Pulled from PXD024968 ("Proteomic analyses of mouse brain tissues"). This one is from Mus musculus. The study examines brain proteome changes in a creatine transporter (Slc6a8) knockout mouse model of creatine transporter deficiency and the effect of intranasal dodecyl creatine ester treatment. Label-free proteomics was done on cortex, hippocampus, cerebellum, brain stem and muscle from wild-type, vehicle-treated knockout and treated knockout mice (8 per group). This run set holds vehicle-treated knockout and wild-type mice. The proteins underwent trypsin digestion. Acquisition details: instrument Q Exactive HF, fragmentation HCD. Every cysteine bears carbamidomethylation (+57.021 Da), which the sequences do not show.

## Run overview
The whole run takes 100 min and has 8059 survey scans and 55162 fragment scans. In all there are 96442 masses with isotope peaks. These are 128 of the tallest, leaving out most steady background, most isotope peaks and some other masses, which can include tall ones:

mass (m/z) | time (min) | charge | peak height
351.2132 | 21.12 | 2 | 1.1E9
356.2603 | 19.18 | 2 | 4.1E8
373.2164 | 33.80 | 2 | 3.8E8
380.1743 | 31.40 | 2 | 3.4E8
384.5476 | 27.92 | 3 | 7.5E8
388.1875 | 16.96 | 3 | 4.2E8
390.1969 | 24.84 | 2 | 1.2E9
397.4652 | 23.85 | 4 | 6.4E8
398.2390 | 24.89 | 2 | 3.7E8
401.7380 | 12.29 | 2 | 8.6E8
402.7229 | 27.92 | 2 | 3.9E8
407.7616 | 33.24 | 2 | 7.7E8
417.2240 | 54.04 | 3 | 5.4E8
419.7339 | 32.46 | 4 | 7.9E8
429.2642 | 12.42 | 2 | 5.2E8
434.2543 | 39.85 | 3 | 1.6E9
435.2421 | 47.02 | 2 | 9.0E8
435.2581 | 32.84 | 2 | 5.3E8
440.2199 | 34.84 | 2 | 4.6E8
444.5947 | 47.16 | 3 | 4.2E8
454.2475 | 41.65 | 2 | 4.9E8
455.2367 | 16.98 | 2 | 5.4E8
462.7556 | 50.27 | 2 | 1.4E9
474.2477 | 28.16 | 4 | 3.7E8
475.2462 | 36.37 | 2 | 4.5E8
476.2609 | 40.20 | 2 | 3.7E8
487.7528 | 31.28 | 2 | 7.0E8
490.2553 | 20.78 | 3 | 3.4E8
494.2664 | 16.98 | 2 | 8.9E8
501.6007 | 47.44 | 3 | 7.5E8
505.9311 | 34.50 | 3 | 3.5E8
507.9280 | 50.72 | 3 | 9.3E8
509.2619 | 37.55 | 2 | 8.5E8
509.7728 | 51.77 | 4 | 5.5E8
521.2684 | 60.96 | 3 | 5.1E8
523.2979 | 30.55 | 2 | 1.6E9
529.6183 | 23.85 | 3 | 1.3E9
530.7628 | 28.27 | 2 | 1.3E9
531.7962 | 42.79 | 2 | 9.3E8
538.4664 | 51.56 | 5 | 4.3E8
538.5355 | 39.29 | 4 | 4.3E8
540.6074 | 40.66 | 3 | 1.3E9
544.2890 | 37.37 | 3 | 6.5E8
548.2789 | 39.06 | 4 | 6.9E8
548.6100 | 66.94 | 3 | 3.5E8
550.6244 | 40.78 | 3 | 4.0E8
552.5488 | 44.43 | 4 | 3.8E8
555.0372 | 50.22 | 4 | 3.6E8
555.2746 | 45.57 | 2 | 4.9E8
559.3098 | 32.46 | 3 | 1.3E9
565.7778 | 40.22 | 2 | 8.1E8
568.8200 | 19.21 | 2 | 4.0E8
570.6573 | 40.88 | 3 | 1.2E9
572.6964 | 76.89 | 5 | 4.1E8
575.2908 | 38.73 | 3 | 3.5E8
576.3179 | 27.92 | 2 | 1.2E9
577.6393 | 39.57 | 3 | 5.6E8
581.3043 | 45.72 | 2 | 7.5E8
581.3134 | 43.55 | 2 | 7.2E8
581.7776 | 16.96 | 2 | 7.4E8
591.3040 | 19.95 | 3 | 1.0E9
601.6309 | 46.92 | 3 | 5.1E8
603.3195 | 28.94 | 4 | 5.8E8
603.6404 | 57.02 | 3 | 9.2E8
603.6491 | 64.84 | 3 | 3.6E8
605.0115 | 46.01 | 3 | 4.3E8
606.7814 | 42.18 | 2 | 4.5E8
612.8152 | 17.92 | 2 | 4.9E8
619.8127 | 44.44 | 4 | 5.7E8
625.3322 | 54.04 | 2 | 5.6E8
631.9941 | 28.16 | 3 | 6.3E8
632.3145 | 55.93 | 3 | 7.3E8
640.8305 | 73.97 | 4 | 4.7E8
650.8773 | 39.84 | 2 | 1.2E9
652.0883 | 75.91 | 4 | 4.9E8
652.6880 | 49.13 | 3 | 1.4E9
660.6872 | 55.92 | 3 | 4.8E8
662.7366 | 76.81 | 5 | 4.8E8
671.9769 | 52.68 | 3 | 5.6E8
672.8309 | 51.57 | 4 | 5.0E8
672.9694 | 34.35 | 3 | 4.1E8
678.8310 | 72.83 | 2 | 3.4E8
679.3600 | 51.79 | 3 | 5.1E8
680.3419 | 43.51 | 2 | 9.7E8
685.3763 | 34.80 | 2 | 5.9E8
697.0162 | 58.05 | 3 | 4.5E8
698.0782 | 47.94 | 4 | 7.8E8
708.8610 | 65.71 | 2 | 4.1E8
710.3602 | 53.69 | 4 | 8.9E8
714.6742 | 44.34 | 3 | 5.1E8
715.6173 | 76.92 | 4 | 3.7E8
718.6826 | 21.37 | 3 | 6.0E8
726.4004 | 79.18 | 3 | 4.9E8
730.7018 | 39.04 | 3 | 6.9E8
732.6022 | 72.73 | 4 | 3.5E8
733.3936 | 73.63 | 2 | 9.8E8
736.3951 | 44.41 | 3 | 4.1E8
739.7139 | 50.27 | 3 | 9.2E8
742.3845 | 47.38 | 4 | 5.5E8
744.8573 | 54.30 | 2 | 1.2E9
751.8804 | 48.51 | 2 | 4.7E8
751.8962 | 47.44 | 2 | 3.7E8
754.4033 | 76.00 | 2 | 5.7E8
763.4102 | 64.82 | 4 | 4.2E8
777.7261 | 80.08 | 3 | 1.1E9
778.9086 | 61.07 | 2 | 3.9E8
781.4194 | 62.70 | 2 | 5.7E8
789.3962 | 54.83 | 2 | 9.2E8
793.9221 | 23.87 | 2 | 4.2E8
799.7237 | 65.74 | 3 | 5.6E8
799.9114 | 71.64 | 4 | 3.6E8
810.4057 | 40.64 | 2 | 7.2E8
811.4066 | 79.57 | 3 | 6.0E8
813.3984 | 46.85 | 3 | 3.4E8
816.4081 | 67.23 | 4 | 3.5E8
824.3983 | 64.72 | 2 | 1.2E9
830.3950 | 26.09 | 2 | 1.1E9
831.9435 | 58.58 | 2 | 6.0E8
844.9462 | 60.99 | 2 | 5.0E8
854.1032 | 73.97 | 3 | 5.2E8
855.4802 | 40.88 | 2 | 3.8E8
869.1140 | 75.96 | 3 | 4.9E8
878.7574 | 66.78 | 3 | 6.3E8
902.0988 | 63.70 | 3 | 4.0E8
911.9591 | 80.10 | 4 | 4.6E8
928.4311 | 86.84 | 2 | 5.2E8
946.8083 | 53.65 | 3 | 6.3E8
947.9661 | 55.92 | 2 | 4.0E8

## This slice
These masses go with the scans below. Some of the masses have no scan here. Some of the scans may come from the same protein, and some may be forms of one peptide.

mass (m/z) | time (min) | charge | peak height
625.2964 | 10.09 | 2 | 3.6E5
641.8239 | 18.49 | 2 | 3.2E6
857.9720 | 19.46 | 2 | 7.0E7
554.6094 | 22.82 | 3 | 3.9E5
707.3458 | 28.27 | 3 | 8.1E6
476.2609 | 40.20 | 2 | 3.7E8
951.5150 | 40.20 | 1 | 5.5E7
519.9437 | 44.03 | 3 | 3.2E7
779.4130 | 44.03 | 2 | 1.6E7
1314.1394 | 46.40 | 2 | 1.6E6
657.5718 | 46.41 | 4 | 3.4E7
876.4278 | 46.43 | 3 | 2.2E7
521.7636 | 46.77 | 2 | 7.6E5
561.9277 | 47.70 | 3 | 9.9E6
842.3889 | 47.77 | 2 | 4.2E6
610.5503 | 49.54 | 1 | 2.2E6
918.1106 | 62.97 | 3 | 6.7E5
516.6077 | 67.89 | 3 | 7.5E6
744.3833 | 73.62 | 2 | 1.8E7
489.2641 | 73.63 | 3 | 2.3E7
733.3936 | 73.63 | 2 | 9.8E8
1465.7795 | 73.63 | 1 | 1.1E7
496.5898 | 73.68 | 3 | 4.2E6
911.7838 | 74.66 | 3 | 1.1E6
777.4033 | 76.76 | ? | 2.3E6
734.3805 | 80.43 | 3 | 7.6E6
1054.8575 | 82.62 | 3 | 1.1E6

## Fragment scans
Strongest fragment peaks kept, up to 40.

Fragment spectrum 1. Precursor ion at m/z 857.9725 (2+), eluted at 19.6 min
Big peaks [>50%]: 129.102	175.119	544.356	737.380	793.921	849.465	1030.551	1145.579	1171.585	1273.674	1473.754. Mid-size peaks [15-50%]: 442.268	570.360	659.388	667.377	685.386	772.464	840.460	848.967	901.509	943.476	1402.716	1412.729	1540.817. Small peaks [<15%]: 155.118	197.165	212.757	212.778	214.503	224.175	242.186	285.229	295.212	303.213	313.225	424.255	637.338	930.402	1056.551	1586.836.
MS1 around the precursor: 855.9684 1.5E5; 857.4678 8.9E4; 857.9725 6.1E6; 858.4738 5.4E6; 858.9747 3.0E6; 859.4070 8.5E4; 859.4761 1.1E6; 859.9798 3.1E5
Proposed peptide: HHTVLPYHWQIKR
Posterior probability: 35%
Competing matches: FGIGPPAETIQRTTAR (15%); something else (50%)
Protein: Protein mono-ADP-ribosyltransferase TIPARP (Tiparp, Q8C1B2), if the peptide is right
Fragments explained for the leading candidate: 175.119: y1, 303.213: y2, 544.356: y4, 667.377: b6-H2O, 685.386: b6, 848.967: prec-H2O++, 849.465: prec-NH3++, 1030.551: y7, 1171.585: b9, 1412.729: b11, 1540.817: b12

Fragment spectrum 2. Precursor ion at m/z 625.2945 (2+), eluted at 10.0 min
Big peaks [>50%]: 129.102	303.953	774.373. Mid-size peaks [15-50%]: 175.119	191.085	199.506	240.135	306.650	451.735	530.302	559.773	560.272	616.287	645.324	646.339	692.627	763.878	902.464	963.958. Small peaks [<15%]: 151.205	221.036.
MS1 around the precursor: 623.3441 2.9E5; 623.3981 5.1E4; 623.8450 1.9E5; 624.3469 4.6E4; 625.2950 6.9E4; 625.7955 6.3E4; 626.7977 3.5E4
Proposed peptide: MSEKEDQVQR
Posterior probability: 99%
Protein: Beta-taxilin (Txlnb, Q8VBT1)
Peaks accounted for: 175.119: y1, 191.085: a2, 451.735: y7++, 530.302: y4, 559.773: y9++, 616.287: prec-H2O++, 645.324: y5, 774.373: y6, 902.464: y7

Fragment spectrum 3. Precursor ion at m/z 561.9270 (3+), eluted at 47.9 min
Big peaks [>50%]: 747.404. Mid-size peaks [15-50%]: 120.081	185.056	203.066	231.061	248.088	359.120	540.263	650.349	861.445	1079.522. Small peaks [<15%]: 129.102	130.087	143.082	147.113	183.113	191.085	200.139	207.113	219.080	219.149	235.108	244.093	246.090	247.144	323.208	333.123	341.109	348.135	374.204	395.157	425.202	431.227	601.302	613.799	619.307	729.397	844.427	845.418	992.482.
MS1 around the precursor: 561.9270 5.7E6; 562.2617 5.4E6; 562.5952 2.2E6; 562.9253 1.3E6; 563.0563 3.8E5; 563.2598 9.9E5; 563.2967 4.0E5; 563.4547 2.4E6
Proposed peptide: DDQVFSMNPPKYDK
Posterior probability: 99%
Protein: Myosin-4 (Myh4, Q5SX39)
Peaks accounted for: 120.081: F immonium, 129.102: y1-H2O, 130.087: y1-NH3, 147.113: y1, 191.085: int SM-CO, 203.066: a2, 207.113: int FS-CO, 219.080: int SM, 219.149: int VF-CO, 231.061: b2, 235.108: int FS, 244.093: int DQ, 246.090: int MN, 247.144: int VF, 323.208: int PPK, 333.123: int SMN, 341.109: b3-H2O, 359.120: b3, 374.204: y6++, 425.202: y3, 431.227: y7++, 540.263: y9++, 601.302: int PPKYD, 613.799: y10++, 650.349: y5, 729.397: y6-H2O, 747.404: y6, 844.427: y7-NH3, 861.445: y7, 992.482: y8, 1079.522: y9

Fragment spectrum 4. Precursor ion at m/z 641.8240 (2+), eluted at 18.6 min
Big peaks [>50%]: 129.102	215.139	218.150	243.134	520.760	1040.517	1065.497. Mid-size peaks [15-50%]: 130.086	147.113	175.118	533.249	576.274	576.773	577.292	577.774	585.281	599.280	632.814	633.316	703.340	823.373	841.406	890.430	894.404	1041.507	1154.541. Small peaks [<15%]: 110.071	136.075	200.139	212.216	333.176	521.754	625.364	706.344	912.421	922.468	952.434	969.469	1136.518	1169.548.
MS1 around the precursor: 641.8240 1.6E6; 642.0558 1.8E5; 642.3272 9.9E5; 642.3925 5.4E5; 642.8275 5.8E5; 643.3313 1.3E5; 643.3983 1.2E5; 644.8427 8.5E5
Proposed peptide: unidentified

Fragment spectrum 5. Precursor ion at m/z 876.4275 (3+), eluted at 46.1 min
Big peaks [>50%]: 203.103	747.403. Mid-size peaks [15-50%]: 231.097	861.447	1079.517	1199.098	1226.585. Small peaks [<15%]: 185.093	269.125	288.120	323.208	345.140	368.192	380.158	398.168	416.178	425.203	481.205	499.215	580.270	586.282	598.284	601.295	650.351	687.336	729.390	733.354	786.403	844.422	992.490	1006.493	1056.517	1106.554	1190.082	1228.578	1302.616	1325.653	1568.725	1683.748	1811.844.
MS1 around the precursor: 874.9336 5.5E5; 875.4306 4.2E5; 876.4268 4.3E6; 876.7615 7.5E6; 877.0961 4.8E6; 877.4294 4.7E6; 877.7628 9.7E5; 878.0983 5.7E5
Relative to scan 3, the neutral mass is about 943.50 Da heavier. Shared peaks include that scan's y3, y5, y6, y7, y8 and y9. Moved by the same mass: scan 3's b3 to 1302.616 (b13 here).
Proposed peptide: TEGGATVTVKDDQVFSMNPPKYDK
Posterior probability: 99%
Protein: Myosin-4 (Myh4, Q5SX39)
Peaks accounted for: 203.103: a2, 231.097: b2, 288.120: b3, 323.208: int PPK, 345.140: b4, 398.168: b5-H2O, 416.178: b5, 425.203: y3, 499.215: b6-H2O, 598.284: b7-H2O, 601.295: int PPKYD, 650.351: y5, 729.390: y6-H2O, 747.403: y6, 844.422: y7-NH3, 861.447: y7, 992.490: y8, 1006.493: y17++, 1079.517: y9, 1106.554: y19++, 1190.082: y22-H2O++, 1199.098: y22++, 1226.585: y10, 1302.616: b13, 1325.653: y11, 1568.725: y13, 1683.748: y14, 1811.844: y15

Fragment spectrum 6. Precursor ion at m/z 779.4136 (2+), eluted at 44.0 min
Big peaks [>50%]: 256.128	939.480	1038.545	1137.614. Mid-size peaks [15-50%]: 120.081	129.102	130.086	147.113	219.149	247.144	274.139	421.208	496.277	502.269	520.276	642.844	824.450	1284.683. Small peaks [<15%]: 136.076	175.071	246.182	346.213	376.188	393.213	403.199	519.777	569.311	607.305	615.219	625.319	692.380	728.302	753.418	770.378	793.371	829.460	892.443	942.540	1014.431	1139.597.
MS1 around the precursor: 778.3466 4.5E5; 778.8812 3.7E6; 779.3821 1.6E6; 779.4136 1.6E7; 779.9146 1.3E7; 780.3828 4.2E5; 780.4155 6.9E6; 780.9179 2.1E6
Proposed peptide: SSVFVVDAKESYVK
Posterior probability: 99%
Protein: Myosin-4 (Myh4, Q5SX39)
Peaks accounted for: 120.081: F immonium, 129.102: y1-H2O, 130.086: y1-NH3, 136.076: Y immonium, 147.113: y1, 175.071: b2, 219.149: int VF-CO, 246.182: y2, 247.144: int VF, 256.128: b3-H2O, 274.139: b3, 346.213: int VFV, 393.213: a4, 403.199: b4-H2O, 421.208: b4, 496.277: y4, 502.269: b5-H2O, 519.777: y9++, 520.276: b5, 569.311: y10++, 607.305: y5-H2O, 625.319: y5, 642.844: y11++, 692.380: y12++, 753.418: y6, 824.450: y7, 939.480: y8, 1038.545: y9, 1137.614: y10, 1284.683: y11
Probable co-eluting peptide: CTTDHISAAGPWLK (2+), giving 615.219: b5, 728.302: b6, 829.460: y8, 942.540: y9, 1014.431: b10

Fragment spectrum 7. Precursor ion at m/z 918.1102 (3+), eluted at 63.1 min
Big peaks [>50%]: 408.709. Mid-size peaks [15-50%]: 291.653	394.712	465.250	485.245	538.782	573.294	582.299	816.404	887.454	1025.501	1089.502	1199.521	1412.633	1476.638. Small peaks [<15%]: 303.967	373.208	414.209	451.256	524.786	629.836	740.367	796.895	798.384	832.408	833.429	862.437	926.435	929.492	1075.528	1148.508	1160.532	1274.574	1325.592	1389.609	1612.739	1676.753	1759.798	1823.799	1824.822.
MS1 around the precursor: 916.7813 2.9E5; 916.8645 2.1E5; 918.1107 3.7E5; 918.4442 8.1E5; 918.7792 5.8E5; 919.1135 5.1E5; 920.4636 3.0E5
Proposed peptide: RQEAPPHIFSISDNAYQFM[+15.9949]LTDR
Posterior probability: 99%
Protein: Myosin-4 (Myh4, Q5SX39) (or a close relative)
Peaks accounted for: 291.653: b5++, 408.709: b7++, 414.209: b3, 465.250: b8++, 485.245: b4, 538.782: b9++, 573.294: b10-H2O++, 582.299: b5, 629.836: b11-H2O++, 796.895: b14++, 798.384: y6, 816.404: b7, 832.408: b15++, 862.437: y7-CH4SO, 926.435: y7, 929.492: b8, 1025.501: y8-CH4SO, 1089.502: y8, 1160.532: y9, 1274.574: y10, 1389.609: y11, 1412.633: y12-CH4SO, 1476.638: y12, 1676.753: y14, 1823.799: y15

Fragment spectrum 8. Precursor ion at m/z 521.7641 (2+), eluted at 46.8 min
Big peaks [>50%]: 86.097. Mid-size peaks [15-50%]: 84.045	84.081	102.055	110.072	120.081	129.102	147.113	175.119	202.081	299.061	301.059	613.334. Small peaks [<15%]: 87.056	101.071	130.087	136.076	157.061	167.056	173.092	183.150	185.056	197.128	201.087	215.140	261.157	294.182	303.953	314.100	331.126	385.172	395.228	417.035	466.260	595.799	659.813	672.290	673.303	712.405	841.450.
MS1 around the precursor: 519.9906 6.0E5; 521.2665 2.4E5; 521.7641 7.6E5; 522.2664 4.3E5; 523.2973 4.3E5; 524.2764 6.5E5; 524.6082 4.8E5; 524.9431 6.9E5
Proposed peptide: SNEVFATFK
Posterior probability: 99%
Protein: Beta-taxilin (Txlnb, Q8VBT1)
Peaks accounted for: 84.045: E-H2O immonium, 84.081: K-NH3 immonium, 87.056: N immonium, 102.055: E immonium, 120.081: F immonium, 129.102: y1-H2O, 130.087: y1-NH3, 147.113: y1, 185.056: b2-NH3, 202.081: b2, 294.182: y2, 314.100: b3-NH3, 331.126: b3, 395.228: y3, 466.260: y4, 613.334: y5, 712.405: y6, 841.450: y7

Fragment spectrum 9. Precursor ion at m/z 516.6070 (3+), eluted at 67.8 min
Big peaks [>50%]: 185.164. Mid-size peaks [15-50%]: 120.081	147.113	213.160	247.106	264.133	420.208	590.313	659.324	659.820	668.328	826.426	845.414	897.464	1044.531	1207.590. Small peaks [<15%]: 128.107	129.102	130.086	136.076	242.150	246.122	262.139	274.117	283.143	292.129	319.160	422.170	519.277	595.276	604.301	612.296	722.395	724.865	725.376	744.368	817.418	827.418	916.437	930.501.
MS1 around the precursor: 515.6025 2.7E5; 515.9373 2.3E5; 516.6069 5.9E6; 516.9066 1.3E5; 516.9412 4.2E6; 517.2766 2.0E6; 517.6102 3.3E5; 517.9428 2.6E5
Proposed peptide: unidentified

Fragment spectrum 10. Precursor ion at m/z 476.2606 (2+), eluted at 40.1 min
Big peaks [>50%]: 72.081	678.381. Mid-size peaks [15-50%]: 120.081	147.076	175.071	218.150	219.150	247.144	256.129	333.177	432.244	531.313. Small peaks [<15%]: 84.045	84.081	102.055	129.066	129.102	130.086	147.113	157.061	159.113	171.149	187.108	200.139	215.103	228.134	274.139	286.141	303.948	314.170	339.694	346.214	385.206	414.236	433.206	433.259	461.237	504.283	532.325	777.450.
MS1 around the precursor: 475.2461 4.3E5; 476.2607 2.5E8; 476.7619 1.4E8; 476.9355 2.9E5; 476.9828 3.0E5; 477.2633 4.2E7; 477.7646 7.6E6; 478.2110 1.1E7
Against scan 6, this peptide measures about 606.31 Da lighter. Recurring here: scan 6's b2, b3 and y1. Shifted by that mass: scan 6's y7 to 218.150 (y2 here), y8 to 333.177 (y3 here), y9 to 432.244 (y4 here), y10 to 531.313 (y5 here), y11 to 678.381 (y6 here).
Proposed peptide: SSVFVVDAK
Posterior probability: 99%
Protein: Myosin-4 (Myh4, Q5SX39) (or a close relative)
Peaks accounted for: 72.081: V immonium, 84.081: K-NH3 immonium, 120.081: F immonium, 129.102: y1-H2O, 130.086: y1-NH3, 147.076: a2, 147.113: y1, 157.061: b2-H2O, 159.113: int SV-CO, 175.071: b2, 187.108: int SV, 200.139: y2-H2O, 215.103: int VD, 218.150: y2, 219.150: int VF-CO, 247.144: int VF, 256.129: b3-H2O, 274.139: b3, 286.141: int VDA, 314.170: int VVD, 333.177: y3, 339.694: y6++, 346.214: int VFV, 385.206: int VVDA, 414.236: y4-H2O, 432.244: y4, 461.237: int FVVD, 531.313: y5, 678.381: y6, 777.450: y7

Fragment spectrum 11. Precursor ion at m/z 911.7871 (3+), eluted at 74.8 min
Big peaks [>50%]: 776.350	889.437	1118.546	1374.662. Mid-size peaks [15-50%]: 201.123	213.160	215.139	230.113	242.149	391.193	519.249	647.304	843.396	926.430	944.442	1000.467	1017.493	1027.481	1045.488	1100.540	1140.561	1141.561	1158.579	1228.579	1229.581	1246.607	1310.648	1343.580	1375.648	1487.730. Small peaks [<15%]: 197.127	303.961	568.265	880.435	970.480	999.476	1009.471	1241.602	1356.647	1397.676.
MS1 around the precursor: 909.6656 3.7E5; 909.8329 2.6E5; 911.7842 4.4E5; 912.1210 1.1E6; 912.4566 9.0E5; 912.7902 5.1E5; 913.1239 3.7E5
Proposed peptide: EITSHFQTTLTDIQTQIEQQSER
Posterior probability: 99%
Protein: Beta-taxilin (Txlnb, Q8VBT1)
Peaks accounted for: 215.139: a2, 230.113: int QT, 242.149: int IQ, 391.193: y3, 519.249: y4, 568.265: b5, 647.304: y5, 776.350: y6, 843.396: b7, 889.437: y7, 926.430: b8-H2O, 944.442: b8, 970.480: b17-H2O++, 999.476: y8-H2O, 1000.467: y8-NH3, 1017.493: y8, 1027.481: b9-H2O, 1045.488: b9, 1100.540: y9-H2O, 1118.546: y9, 1140.561: b10-H2O, 1141.561: b10-NH3, 1158.579: b10, 1228.579: y10-H2O, 1229.581: y10-NH3, 1241.602: b11-H2O, 1246.607: y10, 1356.647: b12-H2O, 1374.662: b12, 1487.730: b13

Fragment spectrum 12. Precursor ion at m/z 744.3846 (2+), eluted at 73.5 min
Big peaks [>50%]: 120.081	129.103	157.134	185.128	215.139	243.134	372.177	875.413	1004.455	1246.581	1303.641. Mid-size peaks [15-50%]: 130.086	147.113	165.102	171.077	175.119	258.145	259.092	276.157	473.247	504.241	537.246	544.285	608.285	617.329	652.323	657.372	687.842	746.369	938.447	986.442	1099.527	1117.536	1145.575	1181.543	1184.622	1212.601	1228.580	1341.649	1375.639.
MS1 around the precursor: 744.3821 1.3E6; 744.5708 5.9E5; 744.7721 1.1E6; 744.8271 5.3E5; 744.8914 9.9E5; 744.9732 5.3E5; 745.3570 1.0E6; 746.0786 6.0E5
Proposed peptide: LASADIETYLLEK + a sodium ion in place of a proton (+21.982 Da) (site open)
Posterior probability: 90%
Protein: Myosin-4 (Myh4, Q5SX39) (or a close relative)
Peaks accounted for: 129.103: y1-H2O, 130.086: y1-NH3, 147.113: y1, 157.134: a2, 185.128: b2, 258.145: y2-H2O, 276.157: y2, 652.323: y11++, 687.842: y12++, 986.442: b9, 1099.527: b10, 1145.575: y9, 1303.641: y11, 1341.649: b12

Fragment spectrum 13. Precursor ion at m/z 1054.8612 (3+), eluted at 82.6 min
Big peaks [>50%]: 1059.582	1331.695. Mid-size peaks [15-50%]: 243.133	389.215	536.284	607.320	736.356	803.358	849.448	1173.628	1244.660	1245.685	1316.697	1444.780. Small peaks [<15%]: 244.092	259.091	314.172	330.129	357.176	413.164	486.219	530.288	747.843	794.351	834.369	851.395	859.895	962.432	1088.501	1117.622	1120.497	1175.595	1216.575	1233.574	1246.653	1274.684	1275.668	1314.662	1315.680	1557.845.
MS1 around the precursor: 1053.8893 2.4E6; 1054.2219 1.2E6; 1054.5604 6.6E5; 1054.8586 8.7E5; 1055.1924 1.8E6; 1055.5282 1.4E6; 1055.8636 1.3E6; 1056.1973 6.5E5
Proposed peptide: EEATSGKMQGTLEDQIISANPLLEAFGNAK
Posterior probability: 99%
Protein: Myosin-4 (Myh4, Q5SX39) (or a close relative)
Peaks accounted for: 243.133: int LE, 244.092: int DQ, 259.091: b2, 314.172: int LEA, 330.129: b3, 357.176: int DQI, 389.215: y4, 413.164: b4-H2O, 486.219: int LEDQ, 530.288: y10++, 536.284: y5, 607.320: y6, 736.356: y7, 794.351: b15-H2O++, 803.358: b15++, 834.369: b8, 849.448: y8, 851.395: b16-NH3++, 859.895: b16++, 962.432: b9, 1059.582: y10, 1120.497: b11, 1173.628: y11, 1233.574: b12, 1244.660: y12, 1314.662: y13-NH3, 1331.695: y13, 1444.780: y14, 1557.845: y15

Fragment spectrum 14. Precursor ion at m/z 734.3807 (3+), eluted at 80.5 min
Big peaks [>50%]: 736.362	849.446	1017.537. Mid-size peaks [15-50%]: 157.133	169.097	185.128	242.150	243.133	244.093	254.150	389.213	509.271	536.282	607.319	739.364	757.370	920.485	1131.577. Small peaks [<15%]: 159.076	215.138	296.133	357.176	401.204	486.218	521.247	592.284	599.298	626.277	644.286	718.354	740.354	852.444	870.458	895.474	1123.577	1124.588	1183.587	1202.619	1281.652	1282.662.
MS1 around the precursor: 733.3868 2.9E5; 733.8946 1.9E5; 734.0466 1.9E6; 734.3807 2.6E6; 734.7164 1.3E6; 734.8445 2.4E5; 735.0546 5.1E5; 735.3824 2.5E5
Proposed peptide: GTLEDQIIQANPALEAFGNAK as its M+1 isotope
Posterior probability: 90%
Protein: Myosin-7 (Myh7, Q91Z83) (or a close relative)
Peaks accounted for: 157.133: int AL-CO, 159.076: b2, 169.097: int PA, 185.128: int AL, 215.138: int TL, 242.150: int QI, 243.133: int LE, 244.093: int DQ, 254.150: b3-H2O, 357.176: int DQI, 389.213: y4, 401.204: b4, 486.218: int LEDQ, 509.271: y10++, 536.282: y5, 607.319: y6, 626.277: b6-H2O, 644.286: b6, 718.354: y7-H2O, 736.362: y7, 739.364: b7-H2O, 740.354: b7-NH3, 757.370: b7, 849.446: y8, 852.444: b8-H2O, 870.458: b8, 920.485: y9, 1017.537: y10, 1131.577: y11, 1183.587: b11, 1202.619: y12

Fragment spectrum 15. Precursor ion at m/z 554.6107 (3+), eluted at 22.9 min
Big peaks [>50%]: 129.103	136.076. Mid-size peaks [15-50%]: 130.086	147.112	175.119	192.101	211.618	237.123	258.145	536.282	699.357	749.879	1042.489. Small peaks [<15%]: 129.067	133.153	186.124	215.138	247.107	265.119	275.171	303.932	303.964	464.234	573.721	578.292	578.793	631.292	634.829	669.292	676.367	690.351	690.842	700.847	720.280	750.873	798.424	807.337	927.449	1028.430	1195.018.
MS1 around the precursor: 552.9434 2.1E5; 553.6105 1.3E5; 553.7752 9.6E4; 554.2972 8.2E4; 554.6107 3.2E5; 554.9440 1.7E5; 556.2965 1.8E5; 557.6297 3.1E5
Proposed peptide: YTELLDEHRTEQK
Posterior probability: 99%
Protein: Beta-taxilin (Txlnb, Q8VBT1)
Peaks accounted for: 129.103: y1-H2O, 130.086: y1-NH3, 136.076: Y immonium, 147.112: y1, 237.123: a2, 247.107: b2-H2O, 258.145: y2-NH3, 265.119: b2, 275.171: y2, 464.234: y7++, 578.292: y9++, 578.793: y9++ iso1, 634.829: y10++, 690.351: y11-H2O++, 690.842: y11-NH3++, 699.357: y11++, 749.879: y12++, 798.424: y6, 927.449: y7, 1042.489: y8

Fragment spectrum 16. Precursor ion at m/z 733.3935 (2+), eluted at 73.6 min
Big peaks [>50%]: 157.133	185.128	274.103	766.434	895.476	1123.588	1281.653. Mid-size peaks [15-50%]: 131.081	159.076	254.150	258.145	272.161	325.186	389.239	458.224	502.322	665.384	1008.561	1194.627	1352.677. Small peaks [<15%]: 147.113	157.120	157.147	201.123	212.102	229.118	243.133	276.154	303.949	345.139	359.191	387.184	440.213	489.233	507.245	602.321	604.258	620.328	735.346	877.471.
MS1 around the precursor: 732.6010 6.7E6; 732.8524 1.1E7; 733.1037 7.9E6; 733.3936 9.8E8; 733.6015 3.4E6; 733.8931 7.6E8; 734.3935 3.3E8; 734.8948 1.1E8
Against scan 12, the neutral mass is about 21.98 Da lighter. Recurring here: scan 12's b2, y1 and y2. Moved by the same mass: scan 12's y9 to 1123.588, y11 to 1281.653.
Proposed peptide: LASADIETYLLEK
Posterior probability: 99%
Protein: Myosin-4 (Myh4, Q5SX39) (or a close relative)
Peaks accounted for: 131.081: int AS-CO, 147.113: y1, 157.133: a2, 159.076: int AS, 185.128: b2, 201.123: int DI-CO, 229.118: int DI, 243.133: int IE, 254.150: b3-H2O, 258.145: y2-H2O, 272.161: b3, 274.103: int SAD, 276.154: y2, 325.186: b4-H2O, 345.139: int ASAD, 387.184: int SADI, 389.239: y3, 440.213: b5-H2O, 458.224: b5, 502.322: y4, 507.245: int IETY, 665.384: y5, 766.434: y6, 877.471: y7-H2O, 895.476: y7, 1008.561: y8, 1123.588: y9, 1194.627: y10, 1281.653: y11

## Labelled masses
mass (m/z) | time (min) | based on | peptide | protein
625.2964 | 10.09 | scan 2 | MSEKEDQVQR | Txlnb
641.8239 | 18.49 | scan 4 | not assigned | -
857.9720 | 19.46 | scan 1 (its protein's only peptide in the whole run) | HHTVLPYHWQIKR (only a guess) | Tiparp, if the peptide is right (rests on one peptide)
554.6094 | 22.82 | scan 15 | YTELLDEHRTEQK | Txlnb
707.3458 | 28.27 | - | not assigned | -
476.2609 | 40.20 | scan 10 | SSVFVVDAK | Myh4 (or a close relative)
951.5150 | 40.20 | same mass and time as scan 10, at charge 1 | SSVFVVDAK | Myh4 (or a close relative)
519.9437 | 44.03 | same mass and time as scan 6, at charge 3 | SSVFVVDAKESYVK | Myh4
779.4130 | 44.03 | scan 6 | SSVFVVDAKESYVK | Myh4
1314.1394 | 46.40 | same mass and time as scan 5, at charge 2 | TEGGATVTVKDDQVFSMNPPKYDK | Myh4
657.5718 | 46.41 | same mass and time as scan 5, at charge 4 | TEGGATVTVKDDQVFSMNPPKYDK | Myh4
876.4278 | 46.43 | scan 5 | TEGGATVTVKDDQVFSMNPPKYDK | Myh4
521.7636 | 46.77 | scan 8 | SNEVFATFK | Txlnb
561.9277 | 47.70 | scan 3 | DDQVFSMNPPKYDK | Myh4
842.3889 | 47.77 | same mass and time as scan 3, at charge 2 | DDQVFSMNPPKYDK | Myh4
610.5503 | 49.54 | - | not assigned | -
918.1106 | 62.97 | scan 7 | RQEAPPHIFSISDNAYQFM[+15.9949]LTDR | Myh4 (or a close relative)
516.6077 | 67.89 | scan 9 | not assigned | -
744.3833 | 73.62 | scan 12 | LASADIETYLLEK, carrying a sodium ion in place of a proton (+21.982 Da) at an undetermined site | Myh4 (or a close relative)
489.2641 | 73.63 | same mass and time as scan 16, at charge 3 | LASADIETYLLEK | Myh4 (or a close relative)
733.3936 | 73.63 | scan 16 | LASADIETYLLEK | Myh4 (or a close relative)
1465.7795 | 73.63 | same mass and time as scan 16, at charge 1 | LASADIETYLLEK | Myh4 (or a close relative)
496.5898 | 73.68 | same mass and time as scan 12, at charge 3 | LASADIETYLLEK with a sodium ion in place of a proton (+21.982 Da) (unlocalised) | Myh4 (or a close relative)
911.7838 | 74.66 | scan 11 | EITSHFQTTLTDIQTQIEQQSER | Txlnb
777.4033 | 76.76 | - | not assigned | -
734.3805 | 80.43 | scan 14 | GTLEDQIIQANPALEAFGNAK as its M+1 isotope | Myh7 (or a close relative)
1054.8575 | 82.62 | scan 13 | EEATSGKMQGTLEDQIISANPLLEAFGNAK | Myh4 (or a close relative)

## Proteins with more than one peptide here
- Scans 2, 8, 11 and 15: 4 peptides of Beta-taxilin (Txlnb, Q8VBT1). These scans cover residues 172-184, 248-270, 380-388 and 466-475 of its 685 residues.
- Scans 3, 5, 6, 7, 10, 12, 13 and 16: 7 peptides of Myosin-4 (Myh4, Q5SX39). These scans cover residues 36-49, 64-87, 148-170, 208-237 and 261-273 of its 1939 residues. 4 of the peptides could also come from a close relative.